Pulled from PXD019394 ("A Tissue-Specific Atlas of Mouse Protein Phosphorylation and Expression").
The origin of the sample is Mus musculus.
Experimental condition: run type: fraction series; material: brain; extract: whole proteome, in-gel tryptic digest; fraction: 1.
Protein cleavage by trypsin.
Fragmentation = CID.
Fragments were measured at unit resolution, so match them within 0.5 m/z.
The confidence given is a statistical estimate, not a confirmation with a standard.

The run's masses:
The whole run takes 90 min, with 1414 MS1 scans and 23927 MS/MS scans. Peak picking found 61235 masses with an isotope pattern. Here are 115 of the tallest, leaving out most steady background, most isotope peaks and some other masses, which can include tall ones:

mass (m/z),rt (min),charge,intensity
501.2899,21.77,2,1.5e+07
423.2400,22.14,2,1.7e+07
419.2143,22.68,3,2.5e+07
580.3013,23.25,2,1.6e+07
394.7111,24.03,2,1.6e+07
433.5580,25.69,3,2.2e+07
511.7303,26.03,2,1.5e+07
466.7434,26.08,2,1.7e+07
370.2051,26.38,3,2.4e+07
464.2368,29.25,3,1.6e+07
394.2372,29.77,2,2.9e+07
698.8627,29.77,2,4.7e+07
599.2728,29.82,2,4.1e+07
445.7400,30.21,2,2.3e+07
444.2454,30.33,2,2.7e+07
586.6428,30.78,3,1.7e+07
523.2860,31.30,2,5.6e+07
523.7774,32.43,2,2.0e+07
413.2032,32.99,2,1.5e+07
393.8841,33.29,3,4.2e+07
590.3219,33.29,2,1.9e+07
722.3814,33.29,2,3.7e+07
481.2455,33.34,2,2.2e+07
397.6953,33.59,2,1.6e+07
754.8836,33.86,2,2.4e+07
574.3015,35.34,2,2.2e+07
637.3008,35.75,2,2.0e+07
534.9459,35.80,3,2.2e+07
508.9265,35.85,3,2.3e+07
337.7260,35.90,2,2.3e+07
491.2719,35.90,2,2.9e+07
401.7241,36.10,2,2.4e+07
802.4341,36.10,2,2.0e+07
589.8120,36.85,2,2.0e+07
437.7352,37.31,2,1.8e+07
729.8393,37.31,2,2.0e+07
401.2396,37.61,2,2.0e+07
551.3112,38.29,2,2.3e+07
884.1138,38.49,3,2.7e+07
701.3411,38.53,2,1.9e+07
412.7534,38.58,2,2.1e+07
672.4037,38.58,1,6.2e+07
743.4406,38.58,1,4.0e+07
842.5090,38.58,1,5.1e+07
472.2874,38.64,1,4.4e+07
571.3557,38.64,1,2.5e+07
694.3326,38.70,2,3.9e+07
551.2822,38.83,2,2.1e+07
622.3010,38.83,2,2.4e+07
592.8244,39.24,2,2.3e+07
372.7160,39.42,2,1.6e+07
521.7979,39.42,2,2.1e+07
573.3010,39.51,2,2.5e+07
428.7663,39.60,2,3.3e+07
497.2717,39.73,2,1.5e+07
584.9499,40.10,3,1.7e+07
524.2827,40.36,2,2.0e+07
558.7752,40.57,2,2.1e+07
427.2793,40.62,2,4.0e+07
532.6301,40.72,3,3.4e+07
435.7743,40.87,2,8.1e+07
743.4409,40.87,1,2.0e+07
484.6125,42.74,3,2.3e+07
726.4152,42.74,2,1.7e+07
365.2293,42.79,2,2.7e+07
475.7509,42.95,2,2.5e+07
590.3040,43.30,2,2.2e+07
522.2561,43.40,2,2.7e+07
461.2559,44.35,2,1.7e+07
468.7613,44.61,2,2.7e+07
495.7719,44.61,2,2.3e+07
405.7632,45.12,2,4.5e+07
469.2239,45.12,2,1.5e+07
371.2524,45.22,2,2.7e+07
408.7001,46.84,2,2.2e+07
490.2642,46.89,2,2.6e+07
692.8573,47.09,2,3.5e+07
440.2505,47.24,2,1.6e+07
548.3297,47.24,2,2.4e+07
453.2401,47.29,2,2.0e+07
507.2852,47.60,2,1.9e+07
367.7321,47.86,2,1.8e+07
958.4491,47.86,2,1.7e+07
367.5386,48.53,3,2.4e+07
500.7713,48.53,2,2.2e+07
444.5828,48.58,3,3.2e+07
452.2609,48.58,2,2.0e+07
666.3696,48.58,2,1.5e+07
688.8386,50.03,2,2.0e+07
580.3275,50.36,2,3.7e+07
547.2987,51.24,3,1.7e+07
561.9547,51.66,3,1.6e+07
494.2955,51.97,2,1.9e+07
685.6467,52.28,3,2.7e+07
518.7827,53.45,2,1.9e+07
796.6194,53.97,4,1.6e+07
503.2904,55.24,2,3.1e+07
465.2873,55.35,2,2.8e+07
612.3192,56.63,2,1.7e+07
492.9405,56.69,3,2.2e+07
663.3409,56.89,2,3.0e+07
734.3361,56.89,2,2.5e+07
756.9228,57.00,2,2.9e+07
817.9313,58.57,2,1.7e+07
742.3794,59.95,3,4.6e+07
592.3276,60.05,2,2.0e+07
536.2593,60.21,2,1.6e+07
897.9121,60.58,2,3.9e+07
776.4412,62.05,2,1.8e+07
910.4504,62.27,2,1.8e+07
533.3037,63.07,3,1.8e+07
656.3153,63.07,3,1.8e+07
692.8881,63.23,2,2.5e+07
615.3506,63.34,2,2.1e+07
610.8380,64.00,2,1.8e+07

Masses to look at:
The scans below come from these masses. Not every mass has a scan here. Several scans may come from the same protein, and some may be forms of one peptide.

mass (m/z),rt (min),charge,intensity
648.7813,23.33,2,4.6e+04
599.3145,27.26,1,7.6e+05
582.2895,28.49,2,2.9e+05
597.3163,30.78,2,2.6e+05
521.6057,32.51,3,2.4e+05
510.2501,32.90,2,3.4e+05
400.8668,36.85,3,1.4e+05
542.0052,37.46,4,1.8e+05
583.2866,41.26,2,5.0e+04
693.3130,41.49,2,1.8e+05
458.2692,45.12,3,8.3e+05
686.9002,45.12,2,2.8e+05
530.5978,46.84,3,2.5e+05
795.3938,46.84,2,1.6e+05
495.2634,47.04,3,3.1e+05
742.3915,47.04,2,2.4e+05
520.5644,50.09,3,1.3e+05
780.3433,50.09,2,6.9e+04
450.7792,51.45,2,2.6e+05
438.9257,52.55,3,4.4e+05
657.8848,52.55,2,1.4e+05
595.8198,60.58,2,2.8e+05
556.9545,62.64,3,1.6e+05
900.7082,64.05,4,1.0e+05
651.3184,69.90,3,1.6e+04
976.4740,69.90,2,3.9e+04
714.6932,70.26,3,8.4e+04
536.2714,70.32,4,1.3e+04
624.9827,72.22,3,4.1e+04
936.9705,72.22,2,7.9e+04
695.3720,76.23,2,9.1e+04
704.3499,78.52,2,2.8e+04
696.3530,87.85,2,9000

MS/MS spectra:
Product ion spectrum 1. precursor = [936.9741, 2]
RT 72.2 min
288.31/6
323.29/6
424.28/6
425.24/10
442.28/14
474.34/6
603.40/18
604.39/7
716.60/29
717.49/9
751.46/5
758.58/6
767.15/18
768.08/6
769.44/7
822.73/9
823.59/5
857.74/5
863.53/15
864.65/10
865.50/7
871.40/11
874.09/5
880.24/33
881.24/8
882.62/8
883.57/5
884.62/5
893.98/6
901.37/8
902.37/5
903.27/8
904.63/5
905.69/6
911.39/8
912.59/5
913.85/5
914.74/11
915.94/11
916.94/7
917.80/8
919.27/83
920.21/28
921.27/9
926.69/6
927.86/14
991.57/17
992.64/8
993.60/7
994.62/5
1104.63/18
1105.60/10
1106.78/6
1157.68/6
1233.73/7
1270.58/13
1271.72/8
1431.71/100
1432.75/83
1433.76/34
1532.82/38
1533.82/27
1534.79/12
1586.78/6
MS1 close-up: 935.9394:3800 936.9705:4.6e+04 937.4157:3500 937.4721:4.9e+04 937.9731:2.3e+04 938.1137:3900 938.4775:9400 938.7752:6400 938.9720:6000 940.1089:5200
Suggested sequence: NPETPTELQFIEADLR (0.99)
From: Nesprin-1 (Syne1, Q6ZWR6)
Peak annotations:
288.31  y2
323.29  b3-H2O
424.28  b4-H2O
425.24  b4-NH3
442.28  b4
474.34  y4
603.40  y5
604.39  y5 iso1
716.60  y12(2+) or y6
751.46  b7-H2O
767.15  y13(2+)
769.44  b7
863.53  y7
864.65  y7 iso1
880.24  y15(2+)
927.86  parent-H2O(2+)
991.57  y8
992.64  y8 iso1
1104.63  y9
1105.60  y9 iso1
1157.68  b10
1233.73  y10
1270.58  b11
1271.72  b11 iso1
1431.71  y12
1432.75  y12 iso1
1532.82  y13
1533.82  y13 iso1

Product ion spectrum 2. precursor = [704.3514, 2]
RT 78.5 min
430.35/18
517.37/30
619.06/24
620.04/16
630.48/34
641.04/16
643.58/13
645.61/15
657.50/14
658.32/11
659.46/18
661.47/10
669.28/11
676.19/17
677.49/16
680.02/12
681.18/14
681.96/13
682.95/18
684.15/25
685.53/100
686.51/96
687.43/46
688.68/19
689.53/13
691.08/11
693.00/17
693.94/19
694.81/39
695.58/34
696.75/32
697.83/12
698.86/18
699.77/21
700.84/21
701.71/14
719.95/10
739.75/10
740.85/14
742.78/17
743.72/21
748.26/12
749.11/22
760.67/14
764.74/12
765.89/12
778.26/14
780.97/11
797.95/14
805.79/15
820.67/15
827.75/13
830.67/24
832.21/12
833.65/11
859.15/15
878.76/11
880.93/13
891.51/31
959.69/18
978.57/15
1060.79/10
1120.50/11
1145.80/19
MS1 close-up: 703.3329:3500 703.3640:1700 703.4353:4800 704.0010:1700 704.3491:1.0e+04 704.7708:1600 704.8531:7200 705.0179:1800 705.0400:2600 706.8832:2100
Suggested sequence: DM(+15.99)WESLLSAAIR (0.99)
From: Nesprin-1 (Syne1, Q6ZWR6)
Peak annotations:
430.35  y4
517.37  y5
630.48  y6
743.72  y7
830.67  y8
891.51  b7
959.69  y9
978.57  b8
1145.80  y10

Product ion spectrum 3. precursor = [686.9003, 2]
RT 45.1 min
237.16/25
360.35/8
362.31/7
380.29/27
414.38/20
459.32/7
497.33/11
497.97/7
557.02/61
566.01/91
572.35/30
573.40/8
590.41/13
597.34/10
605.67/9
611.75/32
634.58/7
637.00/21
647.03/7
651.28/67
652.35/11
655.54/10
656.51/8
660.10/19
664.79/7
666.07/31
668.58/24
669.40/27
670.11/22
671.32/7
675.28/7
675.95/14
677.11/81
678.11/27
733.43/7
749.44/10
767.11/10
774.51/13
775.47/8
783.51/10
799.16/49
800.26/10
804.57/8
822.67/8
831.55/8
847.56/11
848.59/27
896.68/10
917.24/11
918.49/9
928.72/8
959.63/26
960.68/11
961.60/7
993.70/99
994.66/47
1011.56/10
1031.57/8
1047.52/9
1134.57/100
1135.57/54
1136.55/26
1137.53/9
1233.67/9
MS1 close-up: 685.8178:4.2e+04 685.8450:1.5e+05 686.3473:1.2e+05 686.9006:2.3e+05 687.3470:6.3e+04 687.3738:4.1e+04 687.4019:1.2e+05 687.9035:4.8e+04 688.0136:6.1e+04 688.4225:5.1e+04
Suggested sequence: LEHPLQLQPGLK (0.99)
From: Nesprin-1 (Syne1, Q6ZWR6)
Peak annotations:
362.31  b3-H2O
380.29  b3
414.38  y4
459.32  b4-H2O
497.33  y9(2+)
566.01  y10(2+)
572.35  b5-H2O
573.40  b5-H2O iso1
590.41  b5
655.54  y6
783.51  y7
831.55  b7
896.68  y8
959.63  b8
960.68  b8 iso1
993.70  y9
994.66  y9 iso1

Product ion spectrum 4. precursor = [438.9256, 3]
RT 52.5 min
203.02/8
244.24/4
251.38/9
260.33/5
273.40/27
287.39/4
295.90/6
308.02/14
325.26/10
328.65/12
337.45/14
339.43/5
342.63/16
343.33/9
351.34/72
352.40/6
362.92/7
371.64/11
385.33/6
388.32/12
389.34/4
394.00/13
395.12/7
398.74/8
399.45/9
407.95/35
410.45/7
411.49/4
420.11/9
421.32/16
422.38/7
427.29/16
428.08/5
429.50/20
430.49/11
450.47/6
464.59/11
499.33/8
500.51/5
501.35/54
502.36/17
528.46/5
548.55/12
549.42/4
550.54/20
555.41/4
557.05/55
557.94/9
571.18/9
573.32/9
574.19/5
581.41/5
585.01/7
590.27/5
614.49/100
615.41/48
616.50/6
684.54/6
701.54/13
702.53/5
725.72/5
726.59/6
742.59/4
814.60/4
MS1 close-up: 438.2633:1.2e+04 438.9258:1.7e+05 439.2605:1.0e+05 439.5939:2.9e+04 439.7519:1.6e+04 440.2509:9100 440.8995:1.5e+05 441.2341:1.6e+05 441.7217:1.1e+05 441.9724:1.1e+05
Suggested sequence: SDKEIQLLQLK (0.99)
From: Nesprin-1 (Syne1, Q6ZWR6)
Peak annotations:
203.02  b2
251.38  y4(2+)
260.33  y2
287.39  b5(2+)
308.02  y5(2+)
351.34  b6(2+)
371.64  y6(2+) or y9(3+)
388.32  y3
389.34  y3 iso1
407.95  b7(2+)
464.59  b8(2+)
501.35  y4
502.36  y4 iso1
528.46  b9(2+)
557.05  y9(2+)
573.32  b5
585.01  b10(2+)
614.49  y5 or y10(2+)
701.54  b6
702.53  b6 iso1
742.59  y6
814.60  b7

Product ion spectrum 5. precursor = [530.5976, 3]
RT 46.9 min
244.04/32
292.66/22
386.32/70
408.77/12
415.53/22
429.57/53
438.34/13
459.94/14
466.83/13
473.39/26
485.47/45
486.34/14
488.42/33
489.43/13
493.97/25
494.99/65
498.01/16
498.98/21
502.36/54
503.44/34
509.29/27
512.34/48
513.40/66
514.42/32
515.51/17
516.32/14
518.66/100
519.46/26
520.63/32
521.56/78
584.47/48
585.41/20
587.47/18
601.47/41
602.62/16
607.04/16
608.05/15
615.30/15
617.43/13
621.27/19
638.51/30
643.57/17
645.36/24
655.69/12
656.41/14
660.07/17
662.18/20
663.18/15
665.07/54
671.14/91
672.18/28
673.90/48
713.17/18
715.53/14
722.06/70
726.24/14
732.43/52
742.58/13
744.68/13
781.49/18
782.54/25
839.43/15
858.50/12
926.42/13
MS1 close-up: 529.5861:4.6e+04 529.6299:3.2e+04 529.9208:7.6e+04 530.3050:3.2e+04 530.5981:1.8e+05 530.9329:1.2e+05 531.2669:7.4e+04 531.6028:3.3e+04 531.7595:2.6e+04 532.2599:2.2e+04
Suggested sequence: KDEIEGWSNSSLPK (0.99)
From: Nesprin-1 (Syne1, Q6ZWR6)
Peak annotations:
244.04  y2 or b2
429.57  b7(2+)
459.94  y8(2+)
473.39  b8(2+)
488.42  y9(2+)
615.30  b5
617.43  b11(2+)
645.36  y6
673.90  y12(2+) or b12(2+)
722.06  b13(2+)
732.43  y7
858.50  b7

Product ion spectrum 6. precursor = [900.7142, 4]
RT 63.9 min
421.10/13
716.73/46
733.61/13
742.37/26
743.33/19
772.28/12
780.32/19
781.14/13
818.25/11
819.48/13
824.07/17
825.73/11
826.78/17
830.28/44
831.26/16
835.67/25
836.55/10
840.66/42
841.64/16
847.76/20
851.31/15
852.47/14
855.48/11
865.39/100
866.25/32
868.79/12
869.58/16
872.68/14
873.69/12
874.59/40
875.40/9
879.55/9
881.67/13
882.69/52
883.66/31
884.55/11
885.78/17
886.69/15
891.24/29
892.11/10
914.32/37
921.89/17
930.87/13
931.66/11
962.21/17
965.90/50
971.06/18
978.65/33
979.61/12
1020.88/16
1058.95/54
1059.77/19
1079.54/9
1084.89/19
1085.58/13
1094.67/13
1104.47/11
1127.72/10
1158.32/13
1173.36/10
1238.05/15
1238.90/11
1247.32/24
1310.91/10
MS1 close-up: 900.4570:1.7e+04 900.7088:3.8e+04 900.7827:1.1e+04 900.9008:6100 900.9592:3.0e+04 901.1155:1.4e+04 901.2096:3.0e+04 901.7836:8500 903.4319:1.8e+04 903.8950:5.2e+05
Suggested sequence: HVSSQDTLQQC(+57.02)QAWISAVQPDLKPSPQPPLSR with an M+1 precursor (0.70); alternatively HVSSQDTLQQC(+57.02)QAWISAVQPDLKPSPQ(+0.98)PPLSR (0.15)
From: Nesprin-1 (Syne1, Q6ZWR6)
Peak annotations (first sequence):
716.73  y13(2+)
742.37  b13(2+)
830.28  y15(2+)
835.67  b14(2+)
851.31  b8-NH3
865.39  y16(2+)
874.59  b23(3+)
881.67  y8
965.90  y18(2+)
971.06  b17(2+)
978.65  y9
979.61  y9 iso1
1020.88  b18(2+) or y27(3+)
1058.95  y19(2+)
1158.32  y21(2+)
1238.05  y22(2+) or b22-H2O(2+)
1247.32  b22(2+)

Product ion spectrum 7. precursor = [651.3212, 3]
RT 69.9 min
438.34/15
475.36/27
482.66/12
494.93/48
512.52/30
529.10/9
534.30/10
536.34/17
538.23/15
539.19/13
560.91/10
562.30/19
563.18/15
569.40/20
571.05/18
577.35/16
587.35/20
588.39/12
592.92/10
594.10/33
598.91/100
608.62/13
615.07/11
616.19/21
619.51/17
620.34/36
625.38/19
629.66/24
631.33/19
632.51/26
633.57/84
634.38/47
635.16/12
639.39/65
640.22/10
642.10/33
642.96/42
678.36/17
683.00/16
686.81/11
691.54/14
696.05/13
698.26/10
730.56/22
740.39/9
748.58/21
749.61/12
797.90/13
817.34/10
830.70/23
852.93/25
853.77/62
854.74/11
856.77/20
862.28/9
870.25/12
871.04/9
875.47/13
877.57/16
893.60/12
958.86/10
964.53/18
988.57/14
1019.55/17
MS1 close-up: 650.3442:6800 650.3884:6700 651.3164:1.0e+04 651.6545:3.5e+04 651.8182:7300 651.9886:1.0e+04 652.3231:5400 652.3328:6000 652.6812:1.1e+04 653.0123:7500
Suggested sequence: C(+57.02)FDLPQNLSEVSSSLQK (0.99)
From: Nesprin-1 (Syne1, Q6ZWR6)
Peak annotations:
475.36  y4
494.93  b8(2+)
536.34  b4
562.30  y5
594.10  b10-H2O(2+)
633.57  b5
696.05  b12(2+)
748.58  y7
749.61  y7 iso1
875.47  b7
877.57  y8
964.53  y9
988.57  b8

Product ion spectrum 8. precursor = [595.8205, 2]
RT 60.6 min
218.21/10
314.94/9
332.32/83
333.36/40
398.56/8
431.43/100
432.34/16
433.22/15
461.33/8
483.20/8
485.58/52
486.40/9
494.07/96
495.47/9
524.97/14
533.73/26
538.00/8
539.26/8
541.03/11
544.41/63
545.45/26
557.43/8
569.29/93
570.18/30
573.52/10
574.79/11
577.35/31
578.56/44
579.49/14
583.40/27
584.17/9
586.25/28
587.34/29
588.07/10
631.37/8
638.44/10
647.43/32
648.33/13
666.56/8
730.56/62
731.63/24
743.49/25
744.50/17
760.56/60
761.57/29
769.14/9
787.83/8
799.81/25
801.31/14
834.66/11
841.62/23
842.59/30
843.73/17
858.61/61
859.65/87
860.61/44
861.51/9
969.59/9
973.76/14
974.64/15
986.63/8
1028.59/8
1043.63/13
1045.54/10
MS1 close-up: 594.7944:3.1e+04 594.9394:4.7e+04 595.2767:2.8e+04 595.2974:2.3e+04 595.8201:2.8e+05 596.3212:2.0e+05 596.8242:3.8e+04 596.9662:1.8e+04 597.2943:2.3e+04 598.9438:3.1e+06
Suggested sequence: GFQQWLVNAK (0.99)
From: Nesprin-1 (Syne1, Q6ZWR6)
Peak annotations:
218.21  y2
332.32  y3
431.43  y4
432.34  y4 iso1
461.33  b4
494.07  y8(2+)
544.41  y5
545.45  y5 iso1
647.43  b5
648.33  b5 iso1
730.56  y6
731.63  y6 iso1
743.49  b6-NH3
760.56  b6
761.57  b6 iso1
841.62  y7-NH3 or b7-H2O
842.59  b7-NH3
843.73  b7-NH3 iso1
858.61  y7
859.65  b7
860.61  b7 iso1
973.76  b8
986.63  y8

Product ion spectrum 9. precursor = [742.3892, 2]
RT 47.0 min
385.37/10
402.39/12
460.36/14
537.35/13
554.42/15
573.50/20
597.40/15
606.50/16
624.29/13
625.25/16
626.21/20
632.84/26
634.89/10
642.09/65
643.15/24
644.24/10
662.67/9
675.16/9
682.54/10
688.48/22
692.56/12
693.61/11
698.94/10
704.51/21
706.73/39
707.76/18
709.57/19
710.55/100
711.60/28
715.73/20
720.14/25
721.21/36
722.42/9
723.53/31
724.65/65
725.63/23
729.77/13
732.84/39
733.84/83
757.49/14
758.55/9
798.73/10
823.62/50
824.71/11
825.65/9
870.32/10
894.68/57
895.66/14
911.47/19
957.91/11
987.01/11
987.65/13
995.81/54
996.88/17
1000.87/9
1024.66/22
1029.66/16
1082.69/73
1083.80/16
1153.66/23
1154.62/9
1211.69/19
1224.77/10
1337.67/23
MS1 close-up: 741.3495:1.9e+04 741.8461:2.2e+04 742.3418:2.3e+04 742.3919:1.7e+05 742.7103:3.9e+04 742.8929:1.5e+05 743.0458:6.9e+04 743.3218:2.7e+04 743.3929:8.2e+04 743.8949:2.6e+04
Suggested sequence: SNAESTAIHLEALK (0.99)
From: Nesprin-1 (Syne1, Q6ZWR6)
Peak annotations:
402.39  b4
460.36  y4
573.50  y5
606.50  y11(2+)
642.09  y12(2+)
692.56  y6-H2O
710.55  y6
711.60  y6 iso1
733.84  parent-H2O(2+)
757.49  b8-NH3
823.62  y7
824.71  y7 iso1
894.68  y8
895.66  y8 iso1
911.47  b9
995.81  y9
996.88  y9 iso1
1024.66  b10
1082.69  y10
1083.80  y10 iso1
1153.66  b11
1154.62  b11 iso1
1211.69  y11
1224.77  b12
1337.67  b13

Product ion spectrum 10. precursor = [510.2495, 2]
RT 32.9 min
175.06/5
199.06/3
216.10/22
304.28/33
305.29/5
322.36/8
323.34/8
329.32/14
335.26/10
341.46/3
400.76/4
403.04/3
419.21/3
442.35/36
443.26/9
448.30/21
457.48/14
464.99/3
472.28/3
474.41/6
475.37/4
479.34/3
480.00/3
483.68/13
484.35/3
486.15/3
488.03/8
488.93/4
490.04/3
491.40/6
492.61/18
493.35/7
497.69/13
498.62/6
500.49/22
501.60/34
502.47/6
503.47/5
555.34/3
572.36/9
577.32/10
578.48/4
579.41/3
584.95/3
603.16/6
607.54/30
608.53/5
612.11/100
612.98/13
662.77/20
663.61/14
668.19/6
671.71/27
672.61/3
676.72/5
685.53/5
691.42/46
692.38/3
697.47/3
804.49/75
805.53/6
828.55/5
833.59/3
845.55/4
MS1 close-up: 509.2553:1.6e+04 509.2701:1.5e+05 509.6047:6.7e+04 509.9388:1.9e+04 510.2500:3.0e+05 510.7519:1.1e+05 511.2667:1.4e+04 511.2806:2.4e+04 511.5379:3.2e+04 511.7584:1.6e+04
Suggested sequence: SQLNELC(+57.02)R (0.99)
From: Nesprin-1 (Syne1, Q6ZWR6)
Peak annotations:
199.06  b2-NH3
216.10  b2
329.32  b3
335.26  y2
448.30  y3
501.60  parent-H2O(2+)
555.34  b5-NH3
572.36  b5
577.32  y4
578.48  y4 iso1
685.53  b6
691.42  y5
692.38  y5 iso1
804.49  y6
805.53  y6 iso1
845.55  b7

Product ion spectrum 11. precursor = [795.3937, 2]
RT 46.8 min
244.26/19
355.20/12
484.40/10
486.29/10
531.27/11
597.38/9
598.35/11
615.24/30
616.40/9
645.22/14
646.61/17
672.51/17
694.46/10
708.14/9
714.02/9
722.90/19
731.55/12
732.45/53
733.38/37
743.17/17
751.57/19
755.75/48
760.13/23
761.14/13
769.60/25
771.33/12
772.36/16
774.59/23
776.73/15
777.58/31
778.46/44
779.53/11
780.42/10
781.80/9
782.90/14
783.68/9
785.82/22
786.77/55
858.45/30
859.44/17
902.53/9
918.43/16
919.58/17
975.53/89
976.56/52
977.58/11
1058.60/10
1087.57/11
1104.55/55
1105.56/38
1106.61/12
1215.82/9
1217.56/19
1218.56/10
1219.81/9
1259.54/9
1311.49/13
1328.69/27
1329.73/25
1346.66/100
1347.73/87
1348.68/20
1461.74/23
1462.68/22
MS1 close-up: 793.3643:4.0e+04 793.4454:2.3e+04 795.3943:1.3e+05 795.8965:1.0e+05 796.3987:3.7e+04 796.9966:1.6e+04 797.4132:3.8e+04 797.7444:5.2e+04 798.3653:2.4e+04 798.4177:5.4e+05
Same neutral mass as scan 5, in a different charge state and at about the same time. Recurring here: that scan's b5, b7 and y7.
Suggested sequence: KDEIEGWSNSSLPK (0.99)
From: Nesprin-1 (Syne1, Q6ZWR6)
Peak annotations:
244.26  y2 or b2
355.20  b3-H2O
486.29  b4
531.27  y5
597.38  b5-H2O
598.35  b5-NH3
615.24  b5
616.40  b5 iso1
672.51  b6
731.55  y13(2+)
732.45  y7
786.77  parent-H2O(2+)
858.45  b7
859.44  b7 iso1
918.43  y8
975.53  y9
976.56  y9 iso1
1087.57  y10-NH3
1104.55  y10
1105.56  y10 iso1
1217.56  y11
1218.56  y11 iso1
1328.69  b12-H2O or y12-H2O
1346.66  y12
1347.73  y12 iso1
1461.74  y13
1462.68  y13 iso1

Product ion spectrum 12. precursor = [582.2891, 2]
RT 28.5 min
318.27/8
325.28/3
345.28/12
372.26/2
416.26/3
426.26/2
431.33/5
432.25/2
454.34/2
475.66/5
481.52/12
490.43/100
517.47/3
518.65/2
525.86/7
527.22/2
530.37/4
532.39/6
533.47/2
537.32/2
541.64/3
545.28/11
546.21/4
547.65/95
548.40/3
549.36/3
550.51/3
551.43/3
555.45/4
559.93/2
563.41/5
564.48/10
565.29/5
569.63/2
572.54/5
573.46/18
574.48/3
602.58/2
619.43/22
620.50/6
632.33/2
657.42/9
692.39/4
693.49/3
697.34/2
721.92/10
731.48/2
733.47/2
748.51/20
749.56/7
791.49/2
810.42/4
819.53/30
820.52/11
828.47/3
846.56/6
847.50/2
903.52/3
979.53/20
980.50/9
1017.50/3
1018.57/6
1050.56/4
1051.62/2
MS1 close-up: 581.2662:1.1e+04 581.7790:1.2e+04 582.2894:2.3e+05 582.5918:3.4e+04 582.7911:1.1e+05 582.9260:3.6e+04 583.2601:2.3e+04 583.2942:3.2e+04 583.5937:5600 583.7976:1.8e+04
Suggested sequence: LAC(+57.02)AESTLGNK (0.99)
From: Nesprin-1 (Syne1, Q6ZWR6)
Peak annotations:
318.27  y3
345.28  b3
416.26  b4
431.33  y4
432.25  y4 iso1
481.52  y9-H2O(2+)
490.43  y9(2+)
525.86  y10(2+)
527.22  b5-H2O
532.39  y5
533.47  y5 iso1
545.28  b5
546.21  b5 iso1
573.46  parent-H2O(2+)
619.43  y6
620.50  y6 iso1
632.33  b6
731.48  y7-NH3
733.47  b7
748.51  y7
749.56  y7 iso1
819.53  y8
820.52  y8 iso1
828.47  b8-H2O
846.56  b8
847.50  b8 iso1
903.52  b9
979.53  y9
980.50  y9 iso1
1017.50  b10
1050.56  y10
1051.62  y10 iso1

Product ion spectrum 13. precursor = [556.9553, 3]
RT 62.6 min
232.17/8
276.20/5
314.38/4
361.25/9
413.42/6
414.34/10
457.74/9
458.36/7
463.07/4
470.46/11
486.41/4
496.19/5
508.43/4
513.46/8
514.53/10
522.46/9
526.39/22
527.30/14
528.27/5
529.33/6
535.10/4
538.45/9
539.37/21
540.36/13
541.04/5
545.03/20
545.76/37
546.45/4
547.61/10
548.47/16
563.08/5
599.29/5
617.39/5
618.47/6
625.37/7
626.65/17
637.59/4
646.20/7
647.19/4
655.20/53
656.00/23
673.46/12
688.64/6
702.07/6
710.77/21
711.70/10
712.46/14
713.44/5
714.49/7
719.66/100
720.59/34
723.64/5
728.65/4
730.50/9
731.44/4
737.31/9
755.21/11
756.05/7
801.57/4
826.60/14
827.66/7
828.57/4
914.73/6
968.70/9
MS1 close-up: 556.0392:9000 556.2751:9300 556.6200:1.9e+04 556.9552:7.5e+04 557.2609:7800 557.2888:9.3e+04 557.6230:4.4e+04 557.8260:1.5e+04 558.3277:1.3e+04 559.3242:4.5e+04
Suggested sequence: C(+57.02)AEGQALLNSVLHTR (0.99)
From: Nesprin-1 (Syne1, Q6ZWR6)
Peak annotations:
232.17  b2
276.20  y2
361.25  b3
470.46  y8(2+) or b9-H2O(2+)
508.43  y4-H2O
526.39  y4
529.33  b5-NH3
546.45  b5
599.29  b6-H2O
617.39  b6
625.37  y5
626.65  y11(2+)
655.20  y12(2+)
712.46  y6
713.44  y6 iso1
719.66  y13(2+)
730.50  b7
731.44  b7 iso1
755.21  y14(2+)
826.60  y7
827.66  y7 iso1

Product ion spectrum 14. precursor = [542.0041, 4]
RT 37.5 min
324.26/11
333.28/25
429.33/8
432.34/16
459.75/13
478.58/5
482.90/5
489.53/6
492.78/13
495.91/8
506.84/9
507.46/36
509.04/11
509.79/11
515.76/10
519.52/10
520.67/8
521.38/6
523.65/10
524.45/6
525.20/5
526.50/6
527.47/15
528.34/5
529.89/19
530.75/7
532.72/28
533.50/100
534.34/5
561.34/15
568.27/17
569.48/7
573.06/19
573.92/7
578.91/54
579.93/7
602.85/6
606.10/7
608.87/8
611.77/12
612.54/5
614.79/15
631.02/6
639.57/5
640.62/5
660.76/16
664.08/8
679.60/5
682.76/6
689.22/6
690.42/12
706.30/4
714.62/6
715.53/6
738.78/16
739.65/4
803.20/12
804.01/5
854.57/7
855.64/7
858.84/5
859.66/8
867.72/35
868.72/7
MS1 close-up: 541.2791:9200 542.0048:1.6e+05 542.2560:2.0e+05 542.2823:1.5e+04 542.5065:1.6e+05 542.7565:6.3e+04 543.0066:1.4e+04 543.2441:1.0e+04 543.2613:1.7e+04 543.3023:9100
Suggested sequence: WHEDLSAHRDEVEEVGTR (0.99)
From: Nesprin-1 (Syne1, Q6ZWR6)
Peak annotations:
324.26  b2
333.28  y3
432.34  y4
459.75  y8(2+) or b11(3+)
533.50  y14(3+)
561.34  y5
568.27  b4
578.91  b14(3+)
690.42  y6
803.20  b13(2+)
867.72  b14(2+)

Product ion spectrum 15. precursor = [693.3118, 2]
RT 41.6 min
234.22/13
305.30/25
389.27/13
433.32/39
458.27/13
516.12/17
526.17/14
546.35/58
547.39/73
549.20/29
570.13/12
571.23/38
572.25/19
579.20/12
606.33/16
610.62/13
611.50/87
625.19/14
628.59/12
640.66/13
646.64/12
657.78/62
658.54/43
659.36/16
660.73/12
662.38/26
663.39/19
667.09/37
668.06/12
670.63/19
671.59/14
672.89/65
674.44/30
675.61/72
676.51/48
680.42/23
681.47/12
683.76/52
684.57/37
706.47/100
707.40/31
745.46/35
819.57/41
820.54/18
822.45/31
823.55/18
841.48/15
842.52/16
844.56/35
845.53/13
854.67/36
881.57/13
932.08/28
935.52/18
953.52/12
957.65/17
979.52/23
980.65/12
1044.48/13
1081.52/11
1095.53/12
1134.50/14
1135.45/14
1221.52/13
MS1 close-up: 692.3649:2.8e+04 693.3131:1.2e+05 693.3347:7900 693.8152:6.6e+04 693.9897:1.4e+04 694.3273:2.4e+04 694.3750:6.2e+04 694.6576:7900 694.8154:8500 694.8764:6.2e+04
Suggested sequence: EYNC(+57.02)LC(+57.02)LQASK (0.99)
From: Nesprin-1 (Syne1, Q6ZWR6)
Peak annotations:
234.22  y2
305.30  y3
389.27  b3-H2O
433.32  y4
546.35  y5
547.39  y9(2+)
549.20  b4-H2O
662.38  b5-H2O
680.42  b5
681.47  b5 iso1
706.47  y6
707.40  y6 iso1
819.57  y7
820.54  y7 iso1
935.52  b7-H2O
953.52  b7
979.52  y8
980.65  y8 iso1
1081.52  b8
1134.50  b9-H2O
1221.52  b10-H2O

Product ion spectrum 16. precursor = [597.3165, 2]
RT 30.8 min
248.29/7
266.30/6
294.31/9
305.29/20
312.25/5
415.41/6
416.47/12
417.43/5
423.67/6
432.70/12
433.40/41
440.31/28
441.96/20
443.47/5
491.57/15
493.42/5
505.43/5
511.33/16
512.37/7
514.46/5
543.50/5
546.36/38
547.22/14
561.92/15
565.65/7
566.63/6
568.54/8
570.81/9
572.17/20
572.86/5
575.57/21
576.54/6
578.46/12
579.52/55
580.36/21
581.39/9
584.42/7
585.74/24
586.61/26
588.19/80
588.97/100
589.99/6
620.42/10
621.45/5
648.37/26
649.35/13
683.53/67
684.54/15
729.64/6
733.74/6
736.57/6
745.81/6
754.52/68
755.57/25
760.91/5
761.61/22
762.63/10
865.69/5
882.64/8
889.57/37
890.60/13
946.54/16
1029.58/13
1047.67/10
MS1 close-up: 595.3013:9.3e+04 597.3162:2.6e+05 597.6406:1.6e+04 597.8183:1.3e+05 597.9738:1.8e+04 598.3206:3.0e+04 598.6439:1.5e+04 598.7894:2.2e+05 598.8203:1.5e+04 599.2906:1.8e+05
Suggested sequence: (-17.03)-QTVQAHLQGTK (0.99)
From: Nesprin-1 (Syne1, Q6ZWR6)
Peak annotations:
248.29  y2
294.31  b3-H2O
305.29  y3
312.25  b3
415.41  y4-H2O
433.40  y4
440.31  b4
441.96  y8(2+)
491.57  y9(2+)
493.42  b5-H2O
511.33  b5
512.37  b5 iso1
546.36  y5
547.22  y5 iso1
588.19  parent-H2O(2+)
620.42  a6
648.37  b6
649.35  b6 iso1
683.53  y6
684.54  y6 iso1
736.57  y7-H2O
754.52  y7
755.57  y7 iso1
761.61  b7
762.63  b7 iso1
882.64  y8
889.57  b8
890.60  b8 iso1
946.54  b9
1029.58  b10-H2O
1047.67  b10

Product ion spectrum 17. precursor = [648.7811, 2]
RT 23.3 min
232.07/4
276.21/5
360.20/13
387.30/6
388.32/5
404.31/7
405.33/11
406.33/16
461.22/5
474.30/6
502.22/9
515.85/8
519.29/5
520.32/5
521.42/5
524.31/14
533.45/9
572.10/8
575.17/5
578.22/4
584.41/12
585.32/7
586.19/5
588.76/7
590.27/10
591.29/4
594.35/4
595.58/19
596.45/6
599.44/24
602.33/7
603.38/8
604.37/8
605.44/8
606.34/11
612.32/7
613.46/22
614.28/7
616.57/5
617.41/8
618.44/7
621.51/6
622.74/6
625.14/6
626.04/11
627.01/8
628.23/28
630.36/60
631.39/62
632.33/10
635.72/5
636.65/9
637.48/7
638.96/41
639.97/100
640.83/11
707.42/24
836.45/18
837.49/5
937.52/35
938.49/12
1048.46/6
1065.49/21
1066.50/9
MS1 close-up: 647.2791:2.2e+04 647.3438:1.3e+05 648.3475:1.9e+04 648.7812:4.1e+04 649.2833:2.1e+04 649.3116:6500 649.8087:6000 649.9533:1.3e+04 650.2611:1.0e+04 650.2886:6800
Suggested sequence: C(+57.02)AQTETC(+57.02)EGLK (0.99)
From: Nesprin-1 (Syne1, Q6ZWR6)
Peak annotations:
232.07  b2
360.20  b3
461.22  b4
524.31  y9-H2O(2+)
533.45  y9(2+)
590.27  b5
591.29  b5 iso1
606.34  y5
639.97  parent-H2O(2+)
707.42  y6
836.45  y7
837.49  y7 iso1
937.52  y8
938.49  y8 iso1
1048.46  y9-NH3
1065.49  y9
1066.50  y9 iso1

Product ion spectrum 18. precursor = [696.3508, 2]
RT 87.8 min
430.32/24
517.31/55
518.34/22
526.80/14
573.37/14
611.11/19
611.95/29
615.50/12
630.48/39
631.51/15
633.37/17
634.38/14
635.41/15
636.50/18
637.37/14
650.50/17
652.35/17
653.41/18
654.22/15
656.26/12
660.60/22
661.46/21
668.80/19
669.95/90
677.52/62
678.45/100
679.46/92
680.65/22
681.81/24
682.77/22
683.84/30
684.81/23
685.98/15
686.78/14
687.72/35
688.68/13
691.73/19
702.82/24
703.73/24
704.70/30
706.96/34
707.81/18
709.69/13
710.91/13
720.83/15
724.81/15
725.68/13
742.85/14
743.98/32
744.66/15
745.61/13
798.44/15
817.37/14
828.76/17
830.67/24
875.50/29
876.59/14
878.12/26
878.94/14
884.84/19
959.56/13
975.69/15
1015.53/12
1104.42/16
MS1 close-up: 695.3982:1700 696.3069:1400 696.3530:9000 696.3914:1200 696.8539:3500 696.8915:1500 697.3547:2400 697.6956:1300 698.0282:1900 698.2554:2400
Against scan 2, this peptide measures about 16.00 Da lighter. The peaks in common include scan 2's y4, y5, y6, y8 and y9. Shifted by that mass: that scan's b7 to 875.50.
Suggested sequence: DMWESLLSAAIR (0.99)
From: Nesprin-1 (Syne1, Q6ZWR6)
Peak annotations:
430.32  y4
517.31  y5
518.34  y5 iso1
573.37  y10(2+)
630.48  y6
631.51  y6 iso1
687.72  parent-H2O(2+)
830.67  y8
875.50  b7
876.59  b7 iso1
959.56  y9
1015.53  b9-H2O

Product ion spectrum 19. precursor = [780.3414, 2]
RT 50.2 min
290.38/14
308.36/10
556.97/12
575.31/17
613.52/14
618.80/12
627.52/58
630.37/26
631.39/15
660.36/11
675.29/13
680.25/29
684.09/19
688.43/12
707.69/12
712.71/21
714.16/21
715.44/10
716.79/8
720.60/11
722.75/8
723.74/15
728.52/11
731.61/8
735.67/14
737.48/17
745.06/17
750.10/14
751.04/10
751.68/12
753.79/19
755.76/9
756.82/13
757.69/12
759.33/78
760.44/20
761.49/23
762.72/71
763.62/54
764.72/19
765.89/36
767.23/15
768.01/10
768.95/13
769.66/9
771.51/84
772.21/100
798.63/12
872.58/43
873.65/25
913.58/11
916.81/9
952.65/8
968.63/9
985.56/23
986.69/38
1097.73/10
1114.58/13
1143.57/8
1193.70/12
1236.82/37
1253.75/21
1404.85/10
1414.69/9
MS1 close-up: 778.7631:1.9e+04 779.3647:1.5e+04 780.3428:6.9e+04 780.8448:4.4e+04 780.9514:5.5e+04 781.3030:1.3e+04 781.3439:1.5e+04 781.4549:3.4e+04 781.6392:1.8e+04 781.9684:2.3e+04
Suggested sequence: NSDEEILEC(+57.02)WHK (0.99)
From: Nesprin-1 (Syne1, Q6ZWR6)
Peak annotations:
575.31  b5
630.37  y4
660.36  a6
688.43  b6
759.33  y5
760.44  y5 iso1
771.51  parent-H2O(2+)
872.58  y6
873.65  y6 iso1
985.56  y7
1114.58  y8

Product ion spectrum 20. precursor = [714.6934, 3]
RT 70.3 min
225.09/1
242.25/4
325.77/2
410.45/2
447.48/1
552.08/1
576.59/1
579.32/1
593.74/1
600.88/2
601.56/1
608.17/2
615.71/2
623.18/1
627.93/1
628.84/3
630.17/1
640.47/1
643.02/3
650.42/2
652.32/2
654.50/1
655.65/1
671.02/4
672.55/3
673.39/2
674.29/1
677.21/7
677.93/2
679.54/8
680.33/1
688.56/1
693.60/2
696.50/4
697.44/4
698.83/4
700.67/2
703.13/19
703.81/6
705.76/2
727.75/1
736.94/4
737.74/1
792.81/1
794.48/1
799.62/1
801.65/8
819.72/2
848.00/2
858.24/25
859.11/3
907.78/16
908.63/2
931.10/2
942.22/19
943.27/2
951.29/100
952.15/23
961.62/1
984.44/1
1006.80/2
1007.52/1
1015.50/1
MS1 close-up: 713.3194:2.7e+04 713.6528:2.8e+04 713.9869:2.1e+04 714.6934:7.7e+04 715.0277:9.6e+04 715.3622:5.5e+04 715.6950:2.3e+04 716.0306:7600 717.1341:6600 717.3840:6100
Suggested sequence: LQSVLEEIQC(+57.02)YEPQLHR (0.99)
From: Nesprin-1 (Syne1, Q6ZWR6)
Peak annotations:
242.25  b2
600.88  b10(2+)
650.42  y5
672.55  y10(2+)
677.21  y16(3+)
736.94  y11(2+)
801.65  y12(2+)
858.24  y13(2+)
907.78  y14(2+)
942.22  y15-H2O(2+) or y7
951.29  y15(2+)

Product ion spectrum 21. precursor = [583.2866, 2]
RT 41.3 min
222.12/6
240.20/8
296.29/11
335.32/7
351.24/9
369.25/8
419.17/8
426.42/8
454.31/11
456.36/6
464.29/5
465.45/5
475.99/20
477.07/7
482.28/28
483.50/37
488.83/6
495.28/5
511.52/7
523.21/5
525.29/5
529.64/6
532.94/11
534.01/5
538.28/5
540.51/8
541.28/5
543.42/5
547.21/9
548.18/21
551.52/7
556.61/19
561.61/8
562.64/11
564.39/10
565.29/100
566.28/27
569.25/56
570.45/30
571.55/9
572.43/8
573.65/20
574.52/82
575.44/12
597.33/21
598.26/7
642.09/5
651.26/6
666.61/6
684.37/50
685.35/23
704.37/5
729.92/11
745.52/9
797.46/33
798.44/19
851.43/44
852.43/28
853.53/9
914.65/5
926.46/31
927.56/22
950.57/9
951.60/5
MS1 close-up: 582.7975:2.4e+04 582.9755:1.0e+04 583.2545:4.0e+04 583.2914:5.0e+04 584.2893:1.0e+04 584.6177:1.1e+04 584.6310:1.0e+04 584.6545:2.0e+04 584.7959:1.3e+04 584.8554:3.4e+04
Suggested sequence: (-17.03)-QKELDSFTSK (0.90)
From: Nesprin-1 (Syne1, Q6ZWR6)
Peak annotations:
222.12  b2-H2O
240.20  b2
335.32  y3
351.24  b3-H2O
369.25  b3
454.31  a4
482.28  y4 or b4
569.25  y5
574.52  parent-H2O(2+)
597.33  b5
598.26  b5 iso1
684.37  y6
685.35  y6 iso1
797.46  y7
798.44  y7 iso1
926.46  y8
927.56  y8 iso1

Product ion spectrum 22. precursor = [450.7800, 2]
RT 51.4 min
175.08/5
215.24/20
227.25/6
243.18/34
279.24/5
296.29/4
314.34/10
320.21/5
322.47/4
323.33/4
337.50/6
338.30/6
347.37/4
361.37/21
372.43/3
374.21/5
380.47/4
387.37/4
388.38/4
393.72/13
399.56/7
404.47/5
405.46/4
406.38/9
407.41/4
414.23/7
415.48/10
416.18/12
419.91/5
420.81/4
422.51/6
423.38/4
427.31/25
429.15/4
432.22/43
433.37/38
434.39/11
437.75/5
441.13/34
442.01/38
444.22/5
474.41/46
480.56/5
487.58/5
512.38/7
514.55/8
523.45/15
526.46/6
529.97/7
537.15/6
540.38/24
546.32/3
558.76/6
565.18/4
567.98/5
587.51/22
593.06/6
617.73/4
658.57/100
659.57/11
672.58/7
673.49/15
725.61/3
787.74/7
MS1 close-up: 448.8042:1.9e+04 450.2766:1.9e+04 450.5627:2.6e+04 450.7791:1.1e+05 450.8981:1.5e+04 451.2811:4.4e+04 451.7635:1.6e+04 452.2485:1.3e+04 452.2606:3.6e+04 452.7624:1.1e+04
Suggested sequence: LEALLSVR (0.99)
From: Nesprin-1 (Syne1, Q6ZWR6)
Peak annotations:
175.08  y1
215.24  a2
243.18  b2
296.29  b3-H2O
314.34  b3
361.37  y3
427.31  b4
442.01  parent-H2O(2+)
474.41  y4
540.38  b5
587.51  y5
658.57  y6
659.57  y6 iso1

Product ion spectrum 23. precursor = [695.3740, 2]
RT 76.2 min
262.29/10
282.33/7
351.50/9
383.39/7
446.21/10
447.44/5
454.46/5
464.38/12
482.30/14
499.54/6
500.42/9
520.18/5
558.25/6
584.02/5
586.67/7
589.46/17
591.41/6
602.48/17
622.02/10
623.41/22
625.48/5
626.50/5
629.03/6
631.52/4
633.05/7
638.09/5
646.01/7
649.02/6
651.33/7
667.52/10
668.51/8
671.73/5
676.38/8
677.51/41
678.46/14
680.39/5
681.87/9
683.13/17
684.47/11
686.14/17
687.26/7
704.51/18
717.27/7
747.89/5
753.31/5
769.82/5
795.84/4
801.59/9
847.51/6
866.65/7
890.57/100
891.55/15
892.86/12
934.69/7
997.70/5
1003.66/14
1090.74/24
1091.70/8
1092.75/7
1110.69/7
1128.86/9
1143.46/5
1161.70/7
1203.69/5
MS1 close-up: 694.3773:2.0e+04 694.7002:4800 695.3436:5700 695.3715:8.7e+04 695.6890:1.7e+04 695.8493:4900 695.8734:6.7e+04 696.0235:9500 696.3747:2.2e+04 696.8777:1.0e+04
Suggested sequence: VSLSIWDDVLSR (0.99)
From: Nesprin-1 (Syne1, Q6ZWR6)
Peak annotations:
262.29  y2
282.33  b3-H2O
482.30  b5-H2O
500.42  b5
589.46  y5
602.48  y10(2+)
646.01  y11(2+)
704.51  y6
801.59  b7
890.57  y7
891.55  y7 iso1
997.70  b9-H2O
1003.66  y8
1090.74  y9
1091.70  y9 iso1
1110.69  b10-H2O
1128.86  b10
1203.69  y10

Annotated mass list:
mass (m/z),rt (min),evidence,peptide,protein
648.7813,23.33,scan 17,C(+57.02)AQTETC(+57.02)EGLK,Syne1
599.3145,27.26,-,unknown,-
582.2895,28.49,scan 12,LAC(+57.02)AESTLGNK,Syne1
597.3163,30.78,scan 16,(-17.03)-QTVQAHLQGTK,Syne1
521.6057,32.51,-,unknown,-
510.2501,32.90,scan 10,SQLNELC(+57.02)R,Syne1
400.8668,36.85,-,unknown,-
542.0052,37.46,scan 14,WHEDLSAHRDEVEEVGTR,Syne1
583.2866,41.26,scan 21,(-17.03)-QKELDSFTSK,Syne1
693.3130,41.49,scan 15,EYNC(+57.02)LC(+57.02)LQASK,Syne1
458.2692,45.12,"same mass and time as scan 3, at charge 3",LEHPLQLQPGLK,Syne1
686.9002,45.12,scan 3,LEHPLQLQPGLK,Syne1
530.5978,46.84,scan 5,KDEIEGWSNSSLPK,Syne1
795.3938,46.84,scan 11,KDEIEGWSNSSLPK,Syne1
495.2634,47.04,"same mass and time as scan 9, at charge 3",SNAESTAIHLEALK,Syne1
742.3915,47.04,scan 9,SNAESTAIHLEALK,Syne1
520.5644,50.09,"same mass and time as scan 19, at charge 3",NSDEEILEC(+57.02)WHK,Syne1
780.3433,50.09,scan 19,NSDEEILEC(+57.02)WHK,Syne1
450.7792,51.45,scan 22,LEALLSVR,Syne1
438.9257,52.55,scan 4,SDKEIQLLQLK,Syne1
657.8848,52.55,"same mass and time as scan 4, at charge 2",SDKEIQLLQLK,Syne1
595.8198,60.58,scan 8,GFQQWLVNAK,Syne1
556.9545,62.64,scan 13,C(+57.02)AEGQALLNSVLHTR,Syne1
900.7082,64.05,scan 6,HVSSQDTLQQC(+57.02)QAWISAVQPDLKPSPQPPLSR with an M+1 precursor (uncertain),Syne1
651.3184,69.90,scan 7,C(+57.02)FDLPQNLSEVSSSLQK,Syne1
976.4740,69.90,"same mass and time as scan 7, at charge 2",C(+57.02)FDLPQNLSEVSSSLQK,Syne1
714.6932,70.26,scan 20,LQSVLEEIQC(+57.02)YEPQLHR,Syne1
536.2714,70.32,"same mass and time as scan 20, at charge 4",LQSVLEEIQC(+57.02)YEPQLHR,Syne1
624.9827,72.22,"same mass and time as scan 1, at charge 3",NPETPTELQFIEADLR,Syne1
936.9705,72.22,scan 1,NPETPTELQFIEADLR,Syne1
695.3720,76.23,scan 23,VSLSIWDDVLSR,Syne1
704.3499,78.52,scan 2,DM(+15.99)WESLLSAAIR,Syne1
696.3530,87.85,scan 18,DMWESLLSAAIR,Syne1

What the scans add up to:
- Scans 1, 2, 3, 4, 5, 6, 7, 8, 9, 10, 11, 12, 13, 14, 15, 16, 17, 18, 19, 20, 21, 22 and 23: 21 peptides of Nesprin-1 (Syne1, Q6ZWR6). These scans cover residues 2137-2146, 2192-2217, 2265-2280, 2328-2338, 2645-2655, 2754-2765, 2988-2999, 3019-3026, 3044-3054, 3073-3082, 3088-3104, 3214-3230, 3321-3328, 3366-3377, 3540-3554, 3630-3640, 3642-3659, 4002-4012, 4036-4067 and 4264-4277 of its 8799 residues.